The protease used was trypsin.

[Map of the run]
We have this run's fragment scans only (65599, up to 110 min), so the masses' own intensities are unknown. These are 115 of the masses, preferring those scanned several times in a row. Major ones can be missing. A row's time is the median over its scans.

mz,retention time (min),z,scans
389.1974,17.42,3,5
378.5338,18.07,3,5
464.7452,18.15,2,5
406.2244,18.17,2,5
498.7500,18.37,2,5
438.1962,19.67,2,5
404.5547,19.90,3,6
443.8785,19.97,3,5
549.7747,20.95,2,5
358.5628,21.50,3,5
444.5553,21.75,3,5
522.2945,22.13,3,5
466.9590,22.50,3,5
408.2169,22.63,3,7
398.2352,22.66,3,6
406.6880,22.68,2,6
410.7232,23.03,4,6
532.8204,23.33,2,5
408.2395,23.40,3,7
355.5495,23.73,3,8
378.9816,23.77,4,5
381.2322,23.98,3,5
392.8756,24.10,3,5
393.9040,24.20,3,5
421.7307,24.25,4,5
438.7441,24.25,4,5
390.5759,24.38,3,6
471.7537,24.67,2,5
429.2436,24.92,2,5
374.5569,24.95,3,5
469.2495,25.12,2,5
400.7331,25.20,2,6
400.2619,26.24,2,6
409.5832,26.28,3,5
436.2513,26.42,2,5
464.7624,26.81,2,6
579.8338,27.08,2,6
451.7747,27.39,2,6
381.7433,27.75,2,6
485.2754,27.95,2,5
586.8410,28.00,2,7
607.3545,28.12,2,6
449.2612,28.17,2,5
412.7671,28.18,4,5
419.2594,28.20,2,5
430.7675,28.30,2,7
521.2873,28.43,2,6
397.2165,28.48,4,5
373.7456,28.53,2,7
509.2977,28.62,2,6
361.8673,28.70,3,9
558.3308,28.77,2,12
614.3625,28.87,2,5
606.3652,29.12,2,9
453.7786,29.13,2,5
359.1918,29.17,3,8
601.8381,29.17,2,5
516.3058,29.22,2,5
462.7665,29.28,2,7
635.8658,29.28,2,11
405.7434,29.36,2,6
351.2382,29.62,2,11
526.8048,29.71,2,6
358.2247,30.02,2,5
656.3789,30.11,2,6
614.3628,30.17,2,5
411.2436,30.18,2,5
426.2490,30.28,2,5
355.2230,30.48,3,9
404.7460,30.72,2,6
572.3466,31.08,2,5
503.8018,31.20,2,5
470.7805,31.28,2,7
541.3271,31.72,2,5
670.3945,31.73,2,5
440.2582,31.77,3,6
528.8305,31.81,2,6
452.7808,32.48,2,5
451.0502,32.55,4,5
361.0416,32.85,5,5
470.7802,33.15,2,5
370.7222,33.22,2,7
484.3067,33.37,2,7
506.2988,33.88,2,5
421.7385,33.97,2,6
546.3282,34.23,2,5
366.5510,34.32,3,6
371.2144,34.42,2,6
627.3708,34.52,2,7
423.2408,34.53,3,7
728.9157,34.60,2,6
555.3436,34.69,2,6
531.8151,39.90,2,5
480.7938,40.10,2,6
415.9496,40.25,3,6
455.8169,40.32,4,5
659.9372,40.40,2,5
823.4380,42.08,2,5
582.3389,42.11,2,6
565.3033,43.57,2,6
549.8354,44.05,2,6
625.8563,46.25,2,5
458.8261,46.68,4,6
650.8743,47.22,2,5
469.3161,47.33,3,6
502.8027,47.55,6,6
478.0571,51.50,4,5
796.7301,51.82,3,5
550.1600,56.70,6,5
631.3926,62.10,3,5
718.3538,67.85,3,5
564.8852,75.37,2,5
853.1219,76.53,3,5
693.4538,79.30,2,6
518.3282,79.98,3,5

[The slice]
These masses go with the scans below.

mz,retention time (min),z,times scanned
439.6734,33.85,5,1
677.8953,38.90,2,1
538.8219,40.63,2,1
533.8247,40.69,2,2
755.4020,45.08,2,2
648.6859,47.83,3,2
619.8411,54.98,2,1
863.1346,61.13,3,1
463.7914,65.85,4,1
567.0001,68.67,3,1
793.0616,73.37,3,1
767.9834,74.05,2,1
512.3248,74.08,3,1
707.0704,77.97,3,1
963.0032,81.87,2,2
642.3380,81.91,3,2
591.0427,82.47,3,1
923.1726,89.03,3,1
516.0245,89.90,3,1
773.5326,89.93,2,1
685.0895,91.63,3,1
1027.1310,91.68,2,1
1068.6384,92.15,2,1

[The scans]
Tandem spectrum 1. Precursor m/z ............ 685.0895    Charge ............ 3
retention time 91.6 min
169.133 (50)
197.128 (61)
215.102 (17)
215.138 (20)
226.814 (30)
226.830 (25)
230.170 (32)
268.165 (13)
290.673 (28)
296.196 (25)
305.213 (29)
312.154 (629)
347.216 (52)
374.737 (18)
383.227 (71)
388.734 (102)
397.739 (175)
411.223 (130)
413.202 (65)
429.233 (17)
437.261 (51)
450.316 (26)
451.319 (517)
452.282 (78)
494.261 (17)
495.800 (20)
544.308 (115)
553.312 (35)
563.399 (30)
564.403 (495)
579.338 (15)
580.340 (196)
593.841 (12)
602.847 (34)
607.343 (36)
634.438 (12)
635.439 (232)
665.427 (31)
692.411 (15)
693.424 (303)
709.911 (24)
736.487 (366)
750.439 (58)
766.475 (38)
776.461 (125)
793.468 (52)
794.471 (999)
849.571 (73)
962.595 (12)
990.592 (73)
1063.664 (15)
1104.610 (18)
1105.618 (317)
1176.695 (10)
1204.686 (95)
Peptide: [TMTpro]-FQLTPVDVITAIK[TMTpro]
Probability correct: 99%
Ion assignments: 451.319 (y1); 564.403 (y2); 635.439 (y3); 736.487 (y4); 849.571 (y5); 1063.664 (y7); 452.282 (b1); 580.340 (b2); 693.424 (b3); 794.471 (b4); 990.592 (b6); 1105.618 (b7); 1204.686 (b8); 776.461 (b4-H2O); 665.427 (a3); 766.475 (a4); 962.595 (a6); 1176.695 (a8); 169.133 (PV-CO internal); 197.128 (PV internal); 215.102 (VD internal); 215.138 (LT internal); 312.154 (PVD internal); 411.223 (PVDV internal); 413.202 (TPVD internal); 429.233 (DVIT internal); 305.213 (cleaved tag)

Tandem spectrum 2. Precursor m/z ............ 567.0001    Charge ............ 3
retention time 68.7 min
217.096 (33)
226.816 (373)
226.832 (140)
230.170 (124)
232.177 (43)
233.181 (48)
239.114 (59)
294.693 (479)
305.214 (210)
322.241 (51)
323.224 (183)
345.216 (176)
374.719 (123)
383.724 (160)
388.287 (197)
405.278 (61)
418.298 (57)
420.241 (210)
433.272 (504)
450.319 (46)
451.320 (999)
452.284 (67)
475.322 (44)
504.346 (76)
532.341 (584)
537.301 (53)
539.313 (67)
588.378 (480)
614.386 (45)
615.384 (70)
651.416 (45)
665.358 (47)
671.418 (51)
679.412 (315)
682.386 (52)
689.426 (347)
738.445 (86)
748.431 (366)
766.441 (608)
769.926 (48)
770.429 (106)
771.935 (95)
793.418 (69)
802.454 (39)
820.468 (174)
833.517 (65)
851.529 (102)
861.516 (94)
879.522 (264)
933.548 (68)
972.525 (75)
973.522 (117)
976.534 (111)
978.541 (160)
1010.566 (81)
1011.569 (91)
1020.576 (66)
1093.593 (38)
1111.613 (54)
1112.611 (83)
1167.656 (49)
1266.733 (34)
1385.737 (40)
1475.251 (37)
Peptide: [TMTpro]-QVFSIMTHK[TMTpro]
Probability correct: 99%
Ion assignments: 451.320 (y1); 588.378 (y2); 294.693 (y2(2+)); 689.426 (y3); 345.216 (y3(2+)); 820.468 (y4); 933.548 (y5); 1020.576 (y6); 1167.656 (y7); 433.272 (b1); 532.341 (b2); 679.412 (b3); 766.441 (b4); 879.522 (b5); 1010.566 (b6); 1111.613 (b7); 671.418 (y3-H2O); 802.454 (y4-H2O); 748.431 (b4-H2O); 861.516 (b5-H2O); 1093.593 (b7-H2O); 405.278 (a1); 504.346 (a2); 651.416 (a3); 738.445 (a4); 851.529 (a5); 239.114 (TH internal); 305.214 (cleaved tag); 1011.569 (b6 isotope)

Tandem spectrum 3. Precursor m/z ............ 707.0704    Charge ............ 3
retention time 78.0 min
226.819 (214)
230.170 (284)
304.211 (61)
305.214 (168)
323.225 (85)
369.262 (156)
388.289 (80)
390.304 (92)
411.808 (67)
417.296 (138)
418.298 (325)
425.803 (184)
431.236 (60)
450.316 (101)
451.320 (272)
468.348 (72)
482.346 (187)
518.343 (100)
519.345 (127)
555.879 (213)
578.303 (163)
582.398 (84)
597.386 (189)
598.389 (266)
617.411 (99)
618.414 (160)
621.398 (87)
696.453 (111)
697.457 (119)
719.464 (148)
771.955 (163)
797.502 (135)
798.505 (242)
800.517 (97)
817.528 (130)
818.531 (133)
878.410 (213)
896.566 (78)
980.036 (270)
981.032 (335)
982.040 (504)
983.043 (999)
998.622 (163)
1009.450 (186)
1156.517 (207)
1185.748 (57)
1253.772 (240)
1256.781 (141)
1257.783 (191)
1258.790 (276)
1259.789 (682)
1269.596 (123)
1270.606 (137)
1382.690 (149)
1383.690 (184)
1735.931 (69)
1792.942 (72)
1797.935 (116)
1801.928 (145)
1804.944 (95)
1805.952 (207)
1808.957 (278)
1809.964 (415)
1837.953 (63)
Peptide: [TMTpro]-K[TMTpro]LLFMGNEFAQGR
Probability correct: 99%
Ion assignments: 431.236 (y4); 578.303 (y5); 878.410 (y8); 1009.450 (y9); 1156.517 (y10); 1269.596 (y11); 1382.690 (y12); 369.262 (b1(2+)); 425.803 (b2(2+)); 482.346 (b3(2+)); 555.879 (b4(2+)); 621.398 (b5(2+)); 305.214 (cleaved tag); 1270.606 (y11 isotope); 1383.690 (y12 isotope)

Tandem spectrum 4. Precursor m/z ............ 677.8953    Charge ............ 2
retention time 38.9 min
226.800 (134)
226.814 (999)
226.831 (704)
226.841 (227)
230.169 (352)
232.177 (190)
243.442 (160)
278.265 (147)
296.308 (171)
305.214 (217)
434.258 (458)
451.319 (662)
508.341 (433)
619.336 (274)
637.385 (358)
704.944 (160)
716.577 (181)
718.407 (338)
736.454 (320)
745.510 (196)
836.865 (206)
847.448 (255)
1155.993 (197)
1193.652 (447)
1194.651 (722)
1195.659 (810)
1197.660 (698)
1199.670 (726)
Peptide: [TMTpro]-QGEVEGK[TMTpro]
Probability correct: 70%
Ion assignments: 451.319 (y1); 508.341 (y2); 637.385 (y3); 736.454 (y4); 619.336 (b3); 718.407 (b4); 847.448 (b5); 305.214 (cleaved tag)

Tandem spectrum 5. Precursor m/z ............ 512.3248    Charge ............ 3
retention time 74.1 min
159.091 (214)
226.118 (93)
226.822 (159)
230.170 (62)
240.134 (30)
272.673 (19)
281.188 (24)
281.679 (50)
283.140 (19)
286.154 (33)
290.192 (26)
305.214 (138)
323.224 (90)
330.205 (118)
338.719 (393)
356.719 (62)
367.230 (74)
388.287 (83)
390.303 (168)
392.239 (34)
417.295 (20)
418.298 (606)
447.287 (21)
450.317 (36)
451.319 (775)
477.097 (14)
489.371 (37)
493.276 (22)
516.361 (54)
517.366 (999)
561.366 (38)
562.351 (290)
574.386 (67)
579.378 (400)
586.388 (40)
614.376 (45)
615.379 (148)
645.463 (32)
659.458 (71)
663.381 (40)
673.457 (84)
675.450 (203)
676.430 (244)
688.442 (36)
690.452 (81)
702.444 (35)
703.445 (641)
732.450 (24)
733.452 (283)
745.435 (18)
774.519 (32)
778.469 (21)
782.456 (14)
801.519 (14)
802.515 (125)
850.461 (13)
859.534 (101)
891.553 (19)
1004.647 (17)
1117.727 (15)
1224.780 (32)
Peptide: [TMTpro]-IVWVGPQK[TMTpro]
Probability correct: 99%
Ion assignments: 451.319 (y1); 579.378 (y2); 290.192 (y2(2+)); 676.430 (y3); 338.719 (y3(2+)); 733.452 (y4); 367.230 (y4(2+)); 418.298 (b1); 517.366 (b2); 703.445 (b3); 802.515 (b4); 859.534 (b5); 561.366 (y2-H2O); 562.351 (y2-NH3); 281.679 (y2-NH3(2+)); 330.205 (y3-NH3(2+)); 390.303 (a1); 489.371 (a2); 675.450 (a3); 774.519 (a4); 226.118 (PQ internal); 283.140 (GPQ internal); 286.154 (VW internal); 159.091 (W immonium); 305.214 (cleaved tag)

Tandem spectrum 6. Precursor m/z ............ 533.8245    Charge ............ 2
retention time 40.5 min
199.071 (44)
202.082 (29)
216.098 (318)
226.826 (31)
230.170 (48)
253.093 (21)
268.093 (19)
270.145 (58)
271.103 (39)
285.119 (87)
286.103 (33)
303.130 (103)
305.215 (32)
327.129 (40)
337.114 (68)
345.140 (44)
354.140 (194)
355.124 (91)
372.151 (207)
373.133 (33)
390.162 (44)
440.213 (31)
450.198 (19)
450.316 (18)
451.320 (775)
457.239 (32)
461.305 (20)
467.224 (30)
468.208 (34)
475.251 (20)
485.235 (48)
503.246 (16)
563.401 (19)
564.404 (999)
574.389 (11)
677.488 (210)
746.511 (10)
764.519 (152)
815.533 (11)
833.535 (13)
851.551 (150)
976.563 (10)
Peptide: TNSSIIK[TMTpro]
Probability correct: 99%
Ion assignments: 451.320 (y1); 564.404 (y2); 677.488 (y3); 764.519 (y4); 851.551 (y5); 216.098 (b2); 303.130 (b3); 390.162 (b4); 503.246 (b5); 746.511 (y4-H2O); 833.535 (y5-H2O); 199.071 (b2-NH3); 285.119 (b3-H2O); 286.103 (b3-NH3); 372.151 (b4-H2O); 373.133 (b4-NH3); 485.235 (b5-H2O); 475.251 (a5); 202.082 (NS internal); 305.215 (cleaved tag)

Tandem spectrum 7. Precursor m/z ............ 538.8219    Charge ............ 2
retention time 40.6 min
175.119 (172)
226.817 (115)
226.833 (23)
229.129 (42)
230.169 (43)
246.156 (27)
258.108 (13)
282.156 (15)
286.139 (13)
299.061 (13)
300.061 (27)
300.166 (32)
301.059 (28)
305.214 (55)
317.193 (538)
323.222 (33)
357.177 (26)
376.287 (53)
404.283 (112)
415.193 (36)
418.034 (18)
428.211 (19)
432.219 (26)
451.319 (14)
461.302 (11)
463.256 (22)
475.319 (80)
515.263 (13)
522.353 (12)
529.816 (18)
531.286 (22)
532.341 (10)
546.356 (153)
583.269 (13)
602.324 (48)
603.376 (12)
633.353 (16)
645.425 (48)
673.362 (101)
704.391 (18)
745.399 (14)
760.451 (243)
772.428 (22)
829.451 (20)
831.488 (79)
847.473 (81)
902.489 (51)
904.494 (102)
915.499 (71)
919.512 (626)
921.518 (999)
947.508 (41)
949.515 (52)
Peptide: [TMTpro]-VAAVDAAR
Probability correct: 99%
Ion assignments: 175.119 (y1); 246.156 (y2); 317.193 (y3); 432.219 (y4); 531.286 (y5); 602.324 (y6); 673.362 (y7); 404.283 (b1); 475.319 (b2); 546.356 (b3); 645.425 (b4); 760.451 (b5); 831.488 (b6); 229.129 (y2-NH3); 300.166 (y3-NH3); 415.193 (y4-NH3); 376.287 (a1); 529.816 (parent-H2O(2+)); 258.108 (DAA internal); 286.139 (AVD internal); 357.177 (AAVD internal); 305.214 (cleaved tag)

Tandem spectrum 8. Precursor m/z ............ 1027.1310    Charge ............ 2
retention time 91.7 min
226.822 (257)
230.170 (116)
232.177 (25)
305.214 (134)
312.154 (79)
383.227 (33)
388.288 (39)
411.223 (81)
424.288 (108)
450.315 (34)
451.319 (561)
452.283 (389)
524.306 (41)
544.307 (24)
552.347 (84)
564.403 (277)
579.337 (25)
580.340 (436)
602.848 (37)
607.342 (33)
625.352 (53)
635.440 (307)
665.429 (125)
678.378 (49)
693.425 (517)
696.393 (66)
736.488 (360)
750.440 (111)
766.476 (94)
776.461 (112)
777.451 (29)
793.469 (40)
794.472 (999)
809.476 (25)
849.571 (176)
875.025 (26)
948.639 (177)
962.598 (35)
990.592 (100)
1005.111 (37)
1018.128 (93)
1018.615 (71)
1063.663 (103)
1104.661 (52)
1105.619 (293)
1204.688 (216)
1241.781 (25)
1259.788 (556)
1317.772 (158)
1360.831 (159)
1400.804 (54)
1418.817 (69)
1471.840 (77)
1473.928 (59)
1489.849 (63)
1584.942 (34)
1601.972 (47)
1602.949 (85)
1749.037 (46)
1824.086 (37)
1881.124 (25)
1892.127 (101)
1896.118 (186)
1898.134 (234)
The same neutral mass as scan 1, in a different charge state and at about the same time. Shared peaks include scan 1's b7, b8, y1, y2, y3, y4, y5 and y7.
Peptide: [TMTpro]-FQLTPVDVITAIK[TMTpro]
Probability correct: 99%
Ion assignments: 451.319 (y1); 564.403 (y2); 635.440 (y3); 736.488 (y4); 849.571 (y5); 948.639 (y6); 1063.663 (y7); 1259.788 (y9); 1360.831 (y10); 1473.928 (y11); 1601.972 (y12); 452.283 (b1); 580.340 (b2); 693.425 (b3); 794.472 (b4); 990.592 (b6); 1105.619 (b7); 1204.688 (b8); 1317.772 (b9); 1418.817 (b10); 1489.849 (b11); 1602.949 (b12); 1241.781 (y9-H2O); 776.461 (b4-H2O); 777.451 (b4-NH3); 1400.804 (b10-H2O); 1471.840 (b11-H2O); 1584.942 (b12-H2O); 424.288 (a1); 552.347 (a2); 665.429 (a3); 766.476 (a4); 962.598 (a6); 1018.128 (parent-H2O(2+)); 1018.615 (parent-NH3(2+)); 312.154 (PVD internal); 411.223 (PVDV internal); 524.306 (PVDVI internal); 625.352 (PVDVIT internal); 305.214 (cleaved tag)

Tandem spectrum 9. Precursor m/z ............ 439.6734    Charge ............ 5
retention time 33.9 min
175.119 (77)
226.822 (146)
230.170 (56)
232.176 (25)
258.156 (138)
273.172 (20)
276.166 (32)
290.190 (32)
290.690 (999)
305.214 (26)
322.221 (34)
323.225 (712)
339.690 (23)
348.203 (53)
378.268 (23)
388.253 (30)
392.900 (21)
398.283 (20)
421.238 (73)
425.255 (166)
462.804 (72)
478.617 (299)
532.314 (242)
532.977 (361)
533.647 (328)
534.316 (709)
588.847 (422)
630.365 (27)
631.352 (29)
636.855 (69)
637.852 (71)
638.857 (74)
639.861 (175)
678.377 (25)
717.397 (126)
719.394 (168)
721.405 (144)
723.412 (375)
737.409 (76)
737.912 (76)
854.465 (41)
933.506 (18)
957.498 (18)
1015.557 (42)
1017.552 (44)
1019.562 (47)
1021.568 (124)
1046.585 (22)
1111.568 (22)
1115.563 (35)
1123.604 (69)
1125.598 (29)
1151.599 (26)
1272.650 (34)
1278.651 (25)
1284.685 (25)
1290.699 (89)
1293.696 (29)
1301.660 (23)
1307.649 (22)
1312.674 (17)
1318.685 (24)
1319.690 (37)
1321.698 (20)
Peptide: unassigned

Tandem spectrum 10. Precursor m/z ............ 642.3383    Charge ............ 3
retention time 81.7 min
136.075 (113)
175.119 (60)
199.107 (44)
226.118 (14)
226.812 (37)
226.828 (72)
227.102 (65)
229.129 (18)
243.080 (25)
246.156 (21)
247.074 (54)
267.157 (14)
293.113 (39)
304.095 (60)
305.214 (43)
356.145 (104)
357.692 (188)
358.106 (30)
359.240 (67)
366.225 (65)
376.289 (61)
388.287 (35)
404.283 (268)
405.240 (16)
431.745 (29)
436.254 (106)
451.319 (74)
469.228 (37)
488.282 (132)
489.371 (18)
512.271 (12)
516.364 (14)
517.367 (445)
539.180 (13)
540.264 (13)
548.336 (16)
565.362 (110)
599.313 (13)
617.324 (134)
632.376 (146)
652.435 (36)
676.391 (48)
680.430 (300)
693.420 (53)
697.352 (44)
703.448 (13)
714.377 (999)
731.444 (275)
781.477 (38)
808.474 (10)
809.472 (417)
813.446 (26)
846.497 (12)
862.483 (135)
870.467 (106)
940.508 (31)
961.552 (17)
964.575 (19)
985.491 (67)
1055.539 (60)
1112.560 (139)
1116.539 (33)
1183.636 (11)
Peptide: [TMTpro]-VLYEMDGVPEELAR
Probability correct: 99%
Ion assignments: 175.119 (y1); 246.156 (y2); 359.240 (y3); 488.282 (y4); 617.324 (y5); 714.377 (y6); 357.692 (y6(2+)); 813.446 (y7); 870.467 (y8); 985.491 (y9); 1116.539 (y10); 404.283 (b1); 517.367 (b2); 680.430 (b3); 809.472 (b4); 940.508 (b5); 1055.539 (b6); 1112.560 (b7); 229.129 (y2-NH3); 599.313 (y5-H2O); 697.352 (y6-NH3); 376.289 (a1); 489.371 (a2); 652.435 (a3); 781.477 (a4); 199.107 (PE-CO internal); 227.102 (PE internal); 247.074 (MD internal); 293.113 (YE internal); 304.095 (MDG internal); 356.145 (PEE internal); 469.228 (PEEL internal); 539.180 (YEMD internal); 540.264 (PEELA internal); 136.075 (Y immonium); 305.214 (cleaved tag)
Another precursor seems to contribute: [TMTpro]-MPVVMVTGLQNK[TMTpro], charge 3, m/z 642.38; its peaks: 451.319 (y1); 565.362 (y2); 632.376 (b3); 693.420 (y3); 731.444 (b4); 862.483 (b5); 961.552 (b6); 964.575 (y6)

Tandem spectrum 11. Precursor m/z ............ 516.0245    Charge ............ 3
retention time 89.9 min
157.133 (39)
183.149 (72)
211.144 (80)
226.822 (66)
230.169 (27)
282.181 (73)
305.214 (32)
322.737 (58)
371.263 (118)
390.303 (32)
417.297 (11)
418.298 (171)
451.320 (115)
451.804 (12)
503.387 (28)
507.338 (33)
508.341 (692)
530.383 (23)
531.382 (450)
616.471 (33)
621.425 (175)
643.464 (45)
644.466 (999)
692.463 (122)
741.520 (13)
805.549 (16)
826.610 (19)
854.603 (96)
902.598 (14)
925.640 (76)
Peptide: [TMTpro]-LILPLAIGK[TMTpro]
Probability correct: 99%
Ion assignments: 451.320 (y1); 508.341 (y2); 621.425 (y3); 692.463 (y4); 805.549 (y5); 902.598 (y6); 451.804 (y6(2+)); 418.298 (b1); 531.382 (b2); 644.466 (b3); 741.520 (b4); 854.603 (b5); 925.640 (b6); 390.303 (a1); 503.387 (a2); 616.471 (a3); 826.610 (a5); 183.149 (LP-CO internal); 211.144 (LP internal); 282.181 (PLA internal); 305.214 (cleaved tag)

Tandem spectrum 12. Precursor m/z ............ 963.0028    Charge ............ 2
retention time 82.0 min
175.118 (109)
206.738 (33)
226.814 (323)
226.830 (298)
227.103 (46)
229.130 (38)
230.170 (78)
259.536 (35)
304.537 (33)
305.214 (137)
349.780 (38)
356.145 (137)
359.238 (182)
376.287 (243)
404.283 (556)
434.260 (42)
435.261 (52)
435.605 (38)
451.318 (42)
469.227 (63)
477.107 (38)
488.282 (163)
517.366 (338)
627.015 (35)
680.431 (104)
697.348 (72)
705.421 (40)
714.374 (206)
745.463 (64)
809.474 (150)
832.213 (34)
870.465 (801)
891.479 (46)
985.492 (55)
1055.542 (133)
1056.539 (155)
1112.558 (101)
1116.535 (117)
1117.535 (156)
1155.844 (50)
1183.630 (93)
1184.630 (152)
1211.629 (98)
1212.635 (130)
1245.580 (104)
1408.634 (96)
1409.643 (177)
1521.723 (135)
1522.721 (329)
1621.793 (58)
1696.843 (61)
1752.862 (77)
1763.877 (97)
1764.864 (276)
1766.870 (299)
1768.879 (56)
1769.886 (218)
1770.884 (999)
Same neutral mass as scan 10, at another charge and at about the same time. Shared peaks include scan 10's b7, y1, y3, y4, y6, y8, y9 and y10.
Peptide: [TMTpro]-VLYEMDGVPEELAR
Probability correct: 99%
Ion assignments: 175.118 (y1); 359.238 (y3); 488.282 (y4); 714.374 (y6); 870.465 (y8); 985.492 (y9); 1116.535 (y10); 1245.580 (y11); 1408.634 (y12); 1521.723 (y13); 404.283 (b1); 517.366 (b2); 680.431 (b3); 809.474 (b4); 1055.542 (b6); 1112.558 (b7); 1211.629 (b8); 229.130 (y2-NH3); 697.348 (y6-NH3); 376.287 (a1); 1183.630 (a8); 227.103 (PE internal); 356.145 (PEE internal); 469.227 (PEEL internal); 305.214 (cleaved tag); 1056.539 (b6 isotope); 1117.535 (y10 isotope); 1212.635 (b8 isotope)

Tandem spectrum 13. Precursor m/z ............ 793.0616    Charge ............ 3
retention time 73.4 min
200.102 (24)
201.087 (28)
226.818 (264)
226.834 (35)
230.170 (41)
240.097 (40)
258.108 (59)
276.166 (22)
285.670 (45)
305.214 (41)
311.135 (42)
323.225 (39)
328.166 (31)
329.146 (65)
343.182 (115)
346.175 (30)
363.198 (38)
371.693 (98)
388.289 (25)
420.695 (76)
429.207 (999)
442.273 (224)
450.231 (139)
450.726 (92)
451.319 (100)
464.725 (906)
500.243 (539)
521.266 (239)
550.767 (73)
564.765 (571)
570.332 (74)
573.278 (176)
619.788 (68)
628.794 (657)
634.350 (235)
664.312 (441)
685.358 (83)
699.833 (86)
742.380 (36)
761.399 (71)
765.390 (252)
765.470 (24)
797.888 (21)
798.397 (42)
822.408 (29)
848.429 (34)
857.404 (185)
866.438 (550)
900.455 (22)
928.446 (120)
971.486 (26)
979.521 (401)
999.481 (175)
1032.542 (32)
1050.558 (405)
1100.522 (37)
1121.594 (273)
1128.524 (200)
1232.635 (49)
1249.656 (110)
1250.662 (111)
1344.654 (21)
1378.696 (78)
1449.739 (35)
Peptide: [TMTpro]-HQDGDAAEQAALTMIASSTR
Probability correct: 99%
Ion assignments: 276.166 (y2); 363.198 (y3); 450.231 (y4); 521.266 (y5); 634.350 (y6); 765.390 (y7); 866.438 (y8); 979.521 (y9); 1050.558 (y10); 1121.594 (y11); 1249.656 (y12); 1378.696 (y13); 1449.739 (y14); 442.273 (b1); 570.332 (b2); 285.670 (b2(2+)); 685.358 (b3); 343.182 (b3(2+)); 742.380 (b4); 371.693 (b4(2+)); 857.404 (b5); 429.207 (b5(2+)); 928.446 (b6); 464.725 (b6(2+)); 999.481 (b7); 500.243 (b7(2+)); 1128.524 (b8); 564.765 (b8(2+)); 628.794 (b9(2+)); 664.312 (b10(2+)); 699.833 (b11(2+)); 346.175 (y3-NH3); 848.429 (y8-H2O); 1032.542 (y10-H2O); 1232.635 (y12-NH3); 420.695 (b5-NH3(2+)); 619.788 (b9-H2O(2+)); 797.888 (b13-H2O(2+)); 971.486 (a7); 1100.522 (a8); 200.102 (QA internal); 201.087 (AE internal); 240.097 (EQ-H2O internal); 258.108 (EQ internal); 311.135 (AEQ-H2O internal); 329.146 (AEQ internal); 305.214 (cleaved tag); 1250.662 (y12 isotope)

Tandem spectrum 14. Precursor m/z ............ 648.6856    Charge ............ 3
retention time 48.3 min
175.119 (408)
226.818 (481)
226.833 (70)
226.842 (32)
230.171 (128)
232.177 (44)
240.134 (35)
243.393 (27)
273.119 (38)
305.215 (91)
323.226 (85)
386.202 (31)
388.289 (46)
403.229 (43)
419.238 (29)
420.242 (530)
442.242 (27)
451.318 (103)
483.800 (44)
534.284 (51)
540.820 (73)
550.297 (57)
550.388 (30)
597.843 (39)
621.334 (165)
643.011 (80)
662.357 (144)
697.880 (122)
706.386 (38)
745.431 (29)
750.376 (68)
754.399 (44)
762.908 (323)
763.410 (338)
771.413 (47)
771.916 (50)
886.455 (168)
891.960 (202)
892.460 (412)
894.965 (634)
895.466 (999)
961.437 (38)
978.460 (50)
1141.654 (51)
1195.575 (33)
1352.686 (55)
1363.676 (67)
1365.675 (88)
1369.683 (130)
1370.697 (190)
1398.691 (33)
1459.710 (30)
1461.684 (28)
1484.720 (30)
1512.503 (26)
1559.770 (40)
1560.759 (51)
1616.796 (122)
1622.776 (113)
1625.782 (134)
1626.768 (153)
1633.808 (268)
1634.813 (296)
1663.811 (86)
Peptide: [TMTpro]-N[Deamidated]NK[TMTpro]NNEAFLDR
Probability correct: 98%
Ion assignments: 175.119 (y1); 403.229 (y3); 550.297 (y4); 621.334 (y5); 750.376 (y6); 978.460 (y8); 762.908 (y10(2+)); 420.242 (b1); 534.284 (b2); 483.800 (b3(2+)); 540.820 (b4(2+)); 597.843 (b5(2+)); 662.357 (b6(2+)); 697.880 (b7(2+)); 771.413 (b8(2+)); 273.119 (y2-NH3); 386.202 (y3-NH3); 961.437 (y8-NH3); 754.399 (y10-NH3(2+)); 643.011 (parent-NH3(3+)); 305.215 (cleaved tag); 763.410 (y10(2+) isotope); 771.916 (b8(2+) isotope)

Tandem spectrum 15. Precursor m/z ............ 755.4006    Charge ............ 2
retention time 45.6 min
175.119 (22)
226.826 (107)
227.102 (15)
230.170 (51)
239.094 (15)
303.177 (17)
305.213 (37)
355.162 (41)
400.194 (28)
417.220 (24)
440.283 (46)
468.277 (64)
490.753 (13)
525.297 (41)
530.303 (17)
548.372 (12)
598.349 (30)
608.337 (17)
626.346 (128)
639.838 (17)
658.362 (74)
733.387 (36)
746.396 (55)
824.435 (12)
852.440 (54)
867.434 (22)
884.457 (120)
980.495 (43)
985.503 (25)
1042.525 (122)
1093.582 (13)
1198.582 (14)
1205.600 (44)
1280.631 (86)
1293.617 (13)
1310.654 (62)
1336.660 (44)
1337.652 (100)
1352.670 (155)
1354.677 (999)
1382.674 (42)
Peptide: [TMTpro]-YGTPEQLNAGR
Probability correct: 99%
Ion assignments: 175.119 (y1); 303.177 (y3); 417.220 (y4); 530.303 (y5); 658.362 (y6); 884.457 (y8); 985.503 (y9); 1042.525 (y10); 468.277 (b1); 525.297 (b2); 626.346 (b3); 852.440 (b5); 980.495 (b6); 1093.582 (b7); 400.194 (y4-NH3); 867.434 (y8-NH3); 608.337 (b3-H2O); 440.283 (a1); 598.349 (a3); 746.396 (parent-H2O(2+)); 355.162 (PEQ internal); 305.213 (cleaved tag)

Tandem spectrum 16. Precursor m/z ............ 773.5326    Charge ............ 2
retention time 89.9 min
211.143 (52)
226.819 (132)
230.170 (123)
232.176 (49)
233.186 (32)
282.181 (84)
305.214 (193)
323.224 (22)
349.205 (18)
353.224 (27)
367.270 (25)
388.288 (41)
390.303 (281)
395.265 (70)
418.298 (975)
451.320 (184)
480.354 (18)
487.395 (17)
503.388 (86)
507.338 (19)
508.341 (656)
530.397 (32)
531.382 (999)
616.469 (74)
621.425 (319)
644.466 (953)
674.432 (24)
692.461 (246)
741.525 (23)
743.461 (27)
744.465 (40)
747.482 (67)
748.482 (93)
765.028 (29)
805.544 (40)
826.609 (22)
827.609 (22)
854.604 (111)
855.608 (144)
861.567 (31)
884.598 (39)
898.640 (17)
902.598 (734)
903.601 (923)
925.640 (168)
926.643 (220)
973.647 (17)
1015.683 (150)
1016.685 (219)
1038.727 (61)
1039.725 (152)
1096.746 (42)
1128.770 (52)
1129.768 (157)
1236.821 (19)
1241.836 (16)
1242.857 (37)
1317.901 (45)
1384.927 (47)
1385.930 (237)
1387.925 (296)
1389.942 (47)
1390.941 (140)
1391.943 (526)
The same neutral mass as scan 11, in a different charge state and at about the same time. Recurring here: scan 11's b5, b6, y1, y2, y3, y4, y5 and y6.
Peptide: [TMTpro]-LILPLAIGK[TMTpro]
Probability correct: 99%
Ion assignments: 451.320 (y1); 508.341 (y2); 621.425 (y3); 692.461 (y4); 805.544 (y5); 902.598 (y6); 1015.683 (y7); 1128.770 (y8); 418.298 (b1); 531.382 (b2); 644.466 (b3); 741.525 (b4); 854.604 (b5); 925.640 (b6); 1038.727 (b7); 390.303 (a1); 503.388 (a2); 616.469 (a3); 826.609 (a5); 211.143 (LP internal); 282.181 (PLA internal); 395.265 (LPLA internal); 305.214 (cleaved tag); 827.609 (a5 isotope)

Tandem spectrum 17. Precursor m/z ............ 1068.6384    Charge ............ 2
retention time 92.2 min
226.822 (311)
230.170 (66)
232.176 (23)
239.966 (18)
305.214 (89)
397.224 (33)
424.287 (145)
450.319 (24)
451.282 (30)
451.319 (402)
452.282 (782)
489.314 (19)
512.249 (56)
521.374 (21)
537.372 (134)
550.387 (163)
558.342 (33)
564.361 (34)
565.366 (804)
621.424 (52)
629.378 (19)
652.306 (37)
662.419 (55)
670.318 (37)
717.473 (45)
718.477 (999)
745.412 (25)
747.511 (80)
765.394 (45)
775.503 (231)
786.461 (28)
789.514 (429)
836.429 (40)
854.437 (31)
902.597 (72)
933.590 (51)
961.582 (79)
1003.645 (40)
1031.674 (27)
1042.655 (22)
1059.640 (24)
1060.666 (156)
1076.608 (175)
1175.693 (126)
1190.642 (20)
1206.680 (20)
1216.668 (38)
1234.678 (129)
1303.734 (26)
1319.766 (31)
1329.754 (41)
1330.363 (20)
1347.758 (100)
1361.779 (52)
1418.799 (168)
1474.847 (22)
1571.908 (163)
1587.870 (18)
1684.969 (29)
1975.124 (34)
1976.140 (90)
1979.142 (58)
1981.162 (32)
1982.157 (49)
Peptide: [TMTpro]-FLPLWDGTIAPAVK[TMTpro]
Probability correct: 99%
Ion assignments: 451.319 (y1); 550.387 (y2); 621.424 (y3); 718.477 (y4); 789.514 (y5); 902.597 (y6); 1003.645 (y7); 1060.666 (y8); 1175.693 (y9); 1361.779 (y10); 1474.847 (y11); 1571.908 (y12); 786.461 (y12(2+)); 452.282 (b1); 565.366 (b2); 662.419 (b3); 775.503 (b4); 961.582 (b5); 1076.608 (b6); 1234.678 (b8); 1347.758 (b9); 1418.799 (b10); 1042.655 (y8-H2O); 1216.668 (b8-H2O); 1329.754 (b9-H2O); 424.287 (a1); 537.372 (a2); 747.511 (a4); 933.590 (a5); 1206.680 (a8); 1319.766 (a9); 1059.640 (parent-H2O(2+)); 397.224 (PLW internal); 512.249 (PLWD internal); 670.318 (PLWDGT internal); 305.214 (cleaved tag)

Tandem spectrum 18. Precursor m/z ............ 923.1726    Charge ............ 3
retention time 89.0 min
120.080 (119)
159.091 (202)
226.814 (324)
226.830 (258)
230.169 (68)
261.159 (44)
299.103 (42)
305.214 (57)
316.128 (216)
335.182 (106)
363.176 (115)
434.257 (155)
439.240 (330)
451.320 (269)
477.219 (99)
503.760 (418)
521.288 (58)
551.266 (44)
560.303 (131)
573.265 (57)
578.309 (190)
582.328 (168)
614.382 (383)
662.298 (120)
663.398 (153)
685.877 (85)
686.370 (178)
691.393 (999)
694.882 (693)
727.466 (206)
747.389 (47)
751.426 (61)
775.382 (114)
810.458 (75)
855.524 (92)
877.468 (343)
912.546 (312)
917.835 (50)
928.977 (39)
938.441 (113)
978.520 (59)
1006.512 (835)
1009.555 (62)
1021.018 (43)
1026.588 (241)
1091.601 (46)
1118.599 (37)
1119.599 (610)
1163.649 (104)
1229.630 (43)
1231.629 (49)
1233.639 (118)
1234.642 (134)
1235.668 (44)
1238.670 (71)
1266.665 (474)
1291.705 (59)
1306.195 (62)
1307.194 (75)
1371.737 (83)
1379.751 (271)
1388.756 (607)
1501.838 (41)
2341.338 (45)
Peptide: [TMTpro]-ESGIWELFIPGAHNGQLYK[TMTpro]
Probability correct: 99%
Ion assignments: 451.320 (y1); 614.382 (y2); 727.466 (y3); 855.524 (y4); 912.546 (y5); 1026.588 (y6); 1163.649 (y7); 582.328 (y7(2+)); 1291.705 (y9); 1388.756 (y10); 694.882 (y10(2+)); 1501.838 (y11); 751.426 (y11(2+)); 434.257 (b1); 521.288 (b2); 578.309 (b3); 691.393 (b4); 877.468 (b5); 1006.512 (b6); 1119.599 (b7); 1266.665 (b8); 1379.751 (b9); 1021.018 (b16(2+)); 1009.555 (y6-NH3); 1371.737 (y10-NH3); 686.370 (y10-NH3(2+)); 560.303 (b3-H2O); 663.398 (a4); 978.520 (a6); 1091.601 (a7); 1238.670 (a8); 261.159 (LF internal); 316.128 (WE internal); 363.176 (PGAH internal); 477.219 (PGAHN internal); 120.080 (F immonium); 159.091 (W immonium); 305.214 (cleaved tag)

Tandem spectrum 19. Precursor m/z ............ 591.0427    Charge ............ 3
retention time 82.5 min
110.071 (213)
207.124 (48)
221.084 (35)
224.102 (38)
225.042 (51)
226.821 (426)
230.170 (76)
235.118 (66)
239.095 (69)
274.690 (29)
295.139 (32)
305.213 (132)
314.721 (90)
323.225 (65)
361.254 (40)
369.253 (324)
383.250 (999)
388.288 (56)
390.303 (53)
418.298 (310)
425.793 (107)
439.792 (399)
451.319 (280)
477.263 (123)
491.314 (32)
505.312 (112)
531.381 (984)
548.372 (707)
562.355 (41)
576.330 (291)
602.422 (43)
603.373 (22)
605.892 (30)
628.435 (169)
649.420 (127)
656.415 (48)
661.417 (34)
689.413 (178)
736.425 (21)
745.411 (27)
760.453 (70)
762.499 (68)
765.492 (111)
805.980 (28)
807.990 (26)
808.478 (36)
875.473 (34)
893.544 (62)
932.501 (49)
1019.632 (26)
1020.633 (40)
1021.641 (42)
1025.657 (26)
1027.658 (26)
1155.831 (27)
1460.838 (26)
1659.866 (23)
Peptide: [TMTpro]-LLPHLMLTPK[TMTpro]
Probability correct: 99%
Ion assignments: 451.319 (y1); 548.372 (y2); 274.690 (y2(2+)); 649.420 (y3); 762.499 (y4); 893.544 (y5); 418.298 (b1); 531.381 (b2); 628.435 (b3); 765.492 (b4); 383.250 (b4(2+)); 439.792 (b5(2+)); 505.312 (b6(2+)); 603.373 (b8-H2O(2+)); 390.303 (a1); 207.124 (PH-CO internal); 235.118 (PH internal); 110.071 (H immonium); 305.213 (cleaved tag)

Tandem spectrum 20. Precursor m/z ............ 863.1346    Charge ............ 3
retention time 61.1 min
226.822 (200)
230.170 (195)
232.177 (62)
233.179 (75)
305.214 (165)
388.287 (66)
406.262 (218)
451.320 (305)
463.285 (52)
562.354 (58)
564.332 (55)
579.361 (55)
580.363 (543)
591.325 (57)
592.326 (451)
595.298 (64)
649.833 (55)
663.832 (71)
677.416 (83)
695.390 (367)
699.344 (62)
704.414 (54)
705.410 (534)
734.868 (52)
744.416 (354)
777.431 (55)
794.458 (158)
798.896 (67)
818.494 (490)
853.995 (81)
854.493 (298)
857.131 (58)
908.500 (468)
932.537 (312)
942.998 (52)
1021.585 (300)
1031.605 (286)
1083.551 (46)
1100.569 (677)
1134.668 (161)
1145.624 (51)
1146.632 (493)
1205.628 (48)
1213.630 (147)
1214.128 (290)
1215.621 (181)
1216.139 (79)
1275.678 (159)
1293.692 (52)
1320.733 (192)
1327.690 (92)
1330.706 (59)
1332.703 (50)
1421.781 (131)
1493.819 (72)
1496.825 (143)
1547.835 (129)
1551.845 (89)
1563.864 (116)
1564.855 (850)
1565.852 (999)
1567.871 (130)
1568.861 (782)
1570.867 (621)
Peptide: [TMTpro]-TEIEYK[TMTpro]DPNGEIQSLSR
Probability correct: 40%
Ion assignments: 1100.569 (y10); 406.262 (b1); 777.431 (b4); 744.416 (b7(2+)); 942.998 (b11(2+)); 1083.551 (y10-NH3); 857.131 (parent-H2O(3+)); 305.214 (cleaved tag)
Another precursor seems to contribute: [TMTpro]-TGEIINVDEK[TMTpro], charge 2, m/z 863.50; its peaks: 451.320 (y1); 463.285 (b2); 580.363 (y2); 592.326 (b3); 695.390 (y3); 705.410 (b4); 794.458 (y4); 818.494 (b5); 908.500 (y5); 932.537 (b6); 1021.585 (y6); 1031.605 (b7); 1134.668 (y7); 1146.632 (b8); 1275.678 (b9); 1320.733 (y9)

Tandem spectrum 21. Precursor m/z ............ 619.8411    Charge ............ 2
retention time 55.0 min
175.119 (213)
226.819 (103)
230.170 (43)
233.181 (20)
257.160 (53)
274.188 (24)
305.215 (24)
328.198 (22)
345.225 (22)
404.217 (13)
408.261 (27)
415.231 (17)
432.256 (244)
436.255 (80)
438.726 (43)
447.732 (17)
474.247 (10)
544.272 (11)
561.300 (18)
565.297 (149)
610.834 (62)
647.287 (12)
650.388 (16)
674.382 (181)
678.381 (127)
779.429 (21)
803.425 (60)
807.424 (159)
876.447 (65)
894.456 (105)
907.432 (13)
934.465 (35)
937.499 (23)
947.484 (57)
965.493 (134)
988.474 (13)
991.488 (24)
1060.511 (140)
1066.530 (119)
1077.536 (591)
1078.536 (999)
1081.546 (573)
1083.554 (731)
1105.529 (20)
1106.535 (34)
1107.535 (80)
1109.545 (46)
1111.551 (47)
Peptide: [TMTpro]-MELESAVR
Probability correct: 99%
Ion assignments: 175.119 (y1); 274.188 (y2); 345.225 (y3); 432.256 (y4); 561.300 (y5); 674.382 (y6); 803.425 (y7); 436.255 (b1); 565.297 (b2); 678.381 (b3); 807.424 (b4); 894.456 (b5); 965.493 (b6); 257.160 (y2-NH3); 328.198 (y3-NH3); 415.231 (y4-NH3); 544.272 (y5-NH3); 876.447 (b5-H2O); 947.484 (b6-H2O); 408.261 (a1); 650.388 (a3); 779.429 (a4); 937.499 (a6); 610.834 (parent-H2O(2+)); 305.215 (cleaved tag)

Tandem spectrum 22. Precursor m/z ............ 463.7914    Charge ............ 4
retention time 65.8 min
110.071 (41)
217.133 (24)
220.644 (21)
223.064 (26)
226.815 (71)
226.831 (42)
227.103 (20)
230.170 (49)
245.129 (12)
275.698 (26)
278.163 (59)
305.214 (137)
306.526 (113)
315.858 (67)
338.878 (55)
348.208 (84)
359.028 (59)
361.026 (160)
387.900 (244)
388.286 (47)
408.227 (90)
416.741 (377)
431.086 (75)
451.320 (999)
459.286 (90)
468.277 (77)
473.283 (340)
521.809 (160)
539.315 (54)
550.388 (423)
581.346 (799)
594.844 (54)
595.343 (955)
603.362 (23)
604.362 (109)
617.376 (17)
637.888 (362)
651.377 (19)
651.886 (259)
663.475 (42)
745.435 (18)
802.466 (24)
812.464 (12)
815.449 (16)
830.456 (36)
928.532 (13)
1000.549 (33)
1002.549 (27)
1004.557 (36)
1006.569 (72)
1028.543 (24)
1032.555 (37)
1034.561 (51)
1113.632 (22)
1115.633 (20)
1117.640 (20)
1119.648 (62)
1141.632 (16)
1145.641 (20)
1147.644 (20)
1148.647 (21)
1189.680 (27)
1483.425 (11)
Peptide: [TMTpro]-YAHRIPFLVK[TMTpro]
Probability correct: 99%
Ion assignments: 451.320 (y1); 550.388 (y2); 275.698 (y2(2+)); 663.475 (y3); 468.277 (b1); 539.315 (b2); 416.741 (b4(2+)); 278.163 (b4(3+)); 473.283 (b5(2+)); 315.858 (b5(3+)); 521.809 (b6(2+)); 348.208 (b6(3+)); 1189.680 (b7); 595.343 (b7(2+)); 651.886 (b8(2+)); 815.449 (b4-NH3); 408.227 (b4-NH3(2+)); 928.532 (b5-NH3); 459.286 (parent-H2O(4+)); 217.133 (PF-CO internal); 245.129 (PF internal); 110.071 (H immonium); 305.214 (cleaved tag)

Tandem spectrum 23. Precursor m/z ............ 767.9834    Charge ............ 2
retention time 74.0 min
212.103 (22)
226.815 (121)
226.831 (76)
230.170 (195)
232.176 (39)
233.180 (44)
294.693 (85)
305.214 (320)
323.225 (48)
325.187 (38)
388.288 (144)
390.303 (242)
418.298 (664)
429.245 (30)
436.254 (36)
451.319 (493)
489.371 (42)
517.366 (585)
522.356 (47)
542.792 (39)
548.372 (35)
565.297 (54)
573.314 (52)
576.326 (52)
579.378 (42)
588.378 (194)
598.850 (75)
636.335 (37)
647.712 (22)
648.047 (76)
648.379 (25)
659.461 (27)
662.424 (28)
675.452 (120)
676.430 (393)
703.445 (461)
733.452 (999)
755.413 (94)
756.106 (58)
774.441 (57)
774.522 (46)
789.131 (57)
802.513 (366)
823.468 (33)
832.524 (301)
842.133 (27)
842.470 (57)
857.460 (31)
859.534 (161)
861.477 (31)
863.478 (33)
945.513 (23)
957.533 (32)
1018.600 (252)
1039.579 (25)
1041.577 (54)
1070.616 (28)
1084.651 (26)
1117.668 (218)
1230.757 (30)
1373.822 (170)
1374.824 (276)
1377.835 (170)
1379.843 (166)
Same neutral mass as scan 5, at another charge and at about the same time. Shared peaks include scan 5's b2, b3, b4, b5, y1, y2, y3 and y4.
Peptide: [TMTpro]-IVWVGPQK[TMTpro]
Probability correct: 99%
Ion assignments: 451.319 (y1); 579.378 (y2); 676.430 (y3); 733.452 (y4); 832.524 (y5); 1018.600 (y6); 1117.668 (y7); 418.298 (b1); 517.366 (b2); 703.445 (b3); 802.513 (b4); 859.534 (b5); 1084.651 (b7); 390.303 (a1); 489.371 (a2); 675.452 (a3); 774.522 (a4); 305.214 (cleaved tag)

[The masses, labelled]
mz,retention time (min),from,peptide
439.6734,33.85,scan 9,no label
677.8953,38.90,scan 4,[TMTpro]-QGEVEGK[TMTpro] (uncertain)
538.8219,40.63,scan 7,[TMTpro]-VAAVDAAR
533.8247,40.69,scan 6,TNSSIIK[TMTpro]
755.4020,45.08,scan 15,[TMTpro]-YGTPEQLNAGR
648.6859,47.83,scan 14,[TMTpro]-N[Deamidated]NK[TMTpro]NNEAFLDR
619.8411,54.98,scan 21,[TMTpro]-MELESAVR
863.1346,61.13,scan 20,[TMTpro]-TEIEYK[TMTpro]DPNGEIQSLSR (only a guess)
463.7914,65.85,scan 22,[TMTpro]-YAHRIPFLVK[TMTpro]
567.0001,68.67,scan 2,[TMTpro]-QVFSIMTHK[TMTpro]
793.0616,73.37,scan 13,[TMTpro]-HQDGDAAEQAALTMIASSTR
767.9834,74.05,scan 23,[TMTpro]-IVWVGPQK[TMTpro]
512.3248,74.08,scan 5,[TMTpro]-IVWVGPQK[TMTpro]
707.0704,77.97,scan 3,[TMTpro]-K[TMTpro]LLFMGNEFAQGR
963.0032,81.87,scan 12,[TMTpro]-VLYEMDGVPEELAR
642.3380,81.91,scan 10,[TMTpro]-VLYEMDGVPEELAR
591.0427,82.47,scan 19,[TMTpro]-LLPHLMLTPK[TMTpro]
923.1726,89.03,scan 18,[TMTpro]-ESGIWELFIPGAHNGQLYK[TMTpro]
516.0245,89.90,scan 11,[TMTpro]-LILPLAIGK[TMTpro]
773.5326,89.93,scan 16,[TMTpro]-LILPLAIGK[TMTpro]
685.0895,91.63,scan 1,[TMTpro]-FQLTPVDVITAIK[TMTpro]
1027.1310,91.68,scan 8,[TMTpro]-FQLTPVDVITAIK[TMTpro]
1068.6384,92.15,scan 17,[TMTpro]-FLPLWDGTIAPAVK[TMTpro]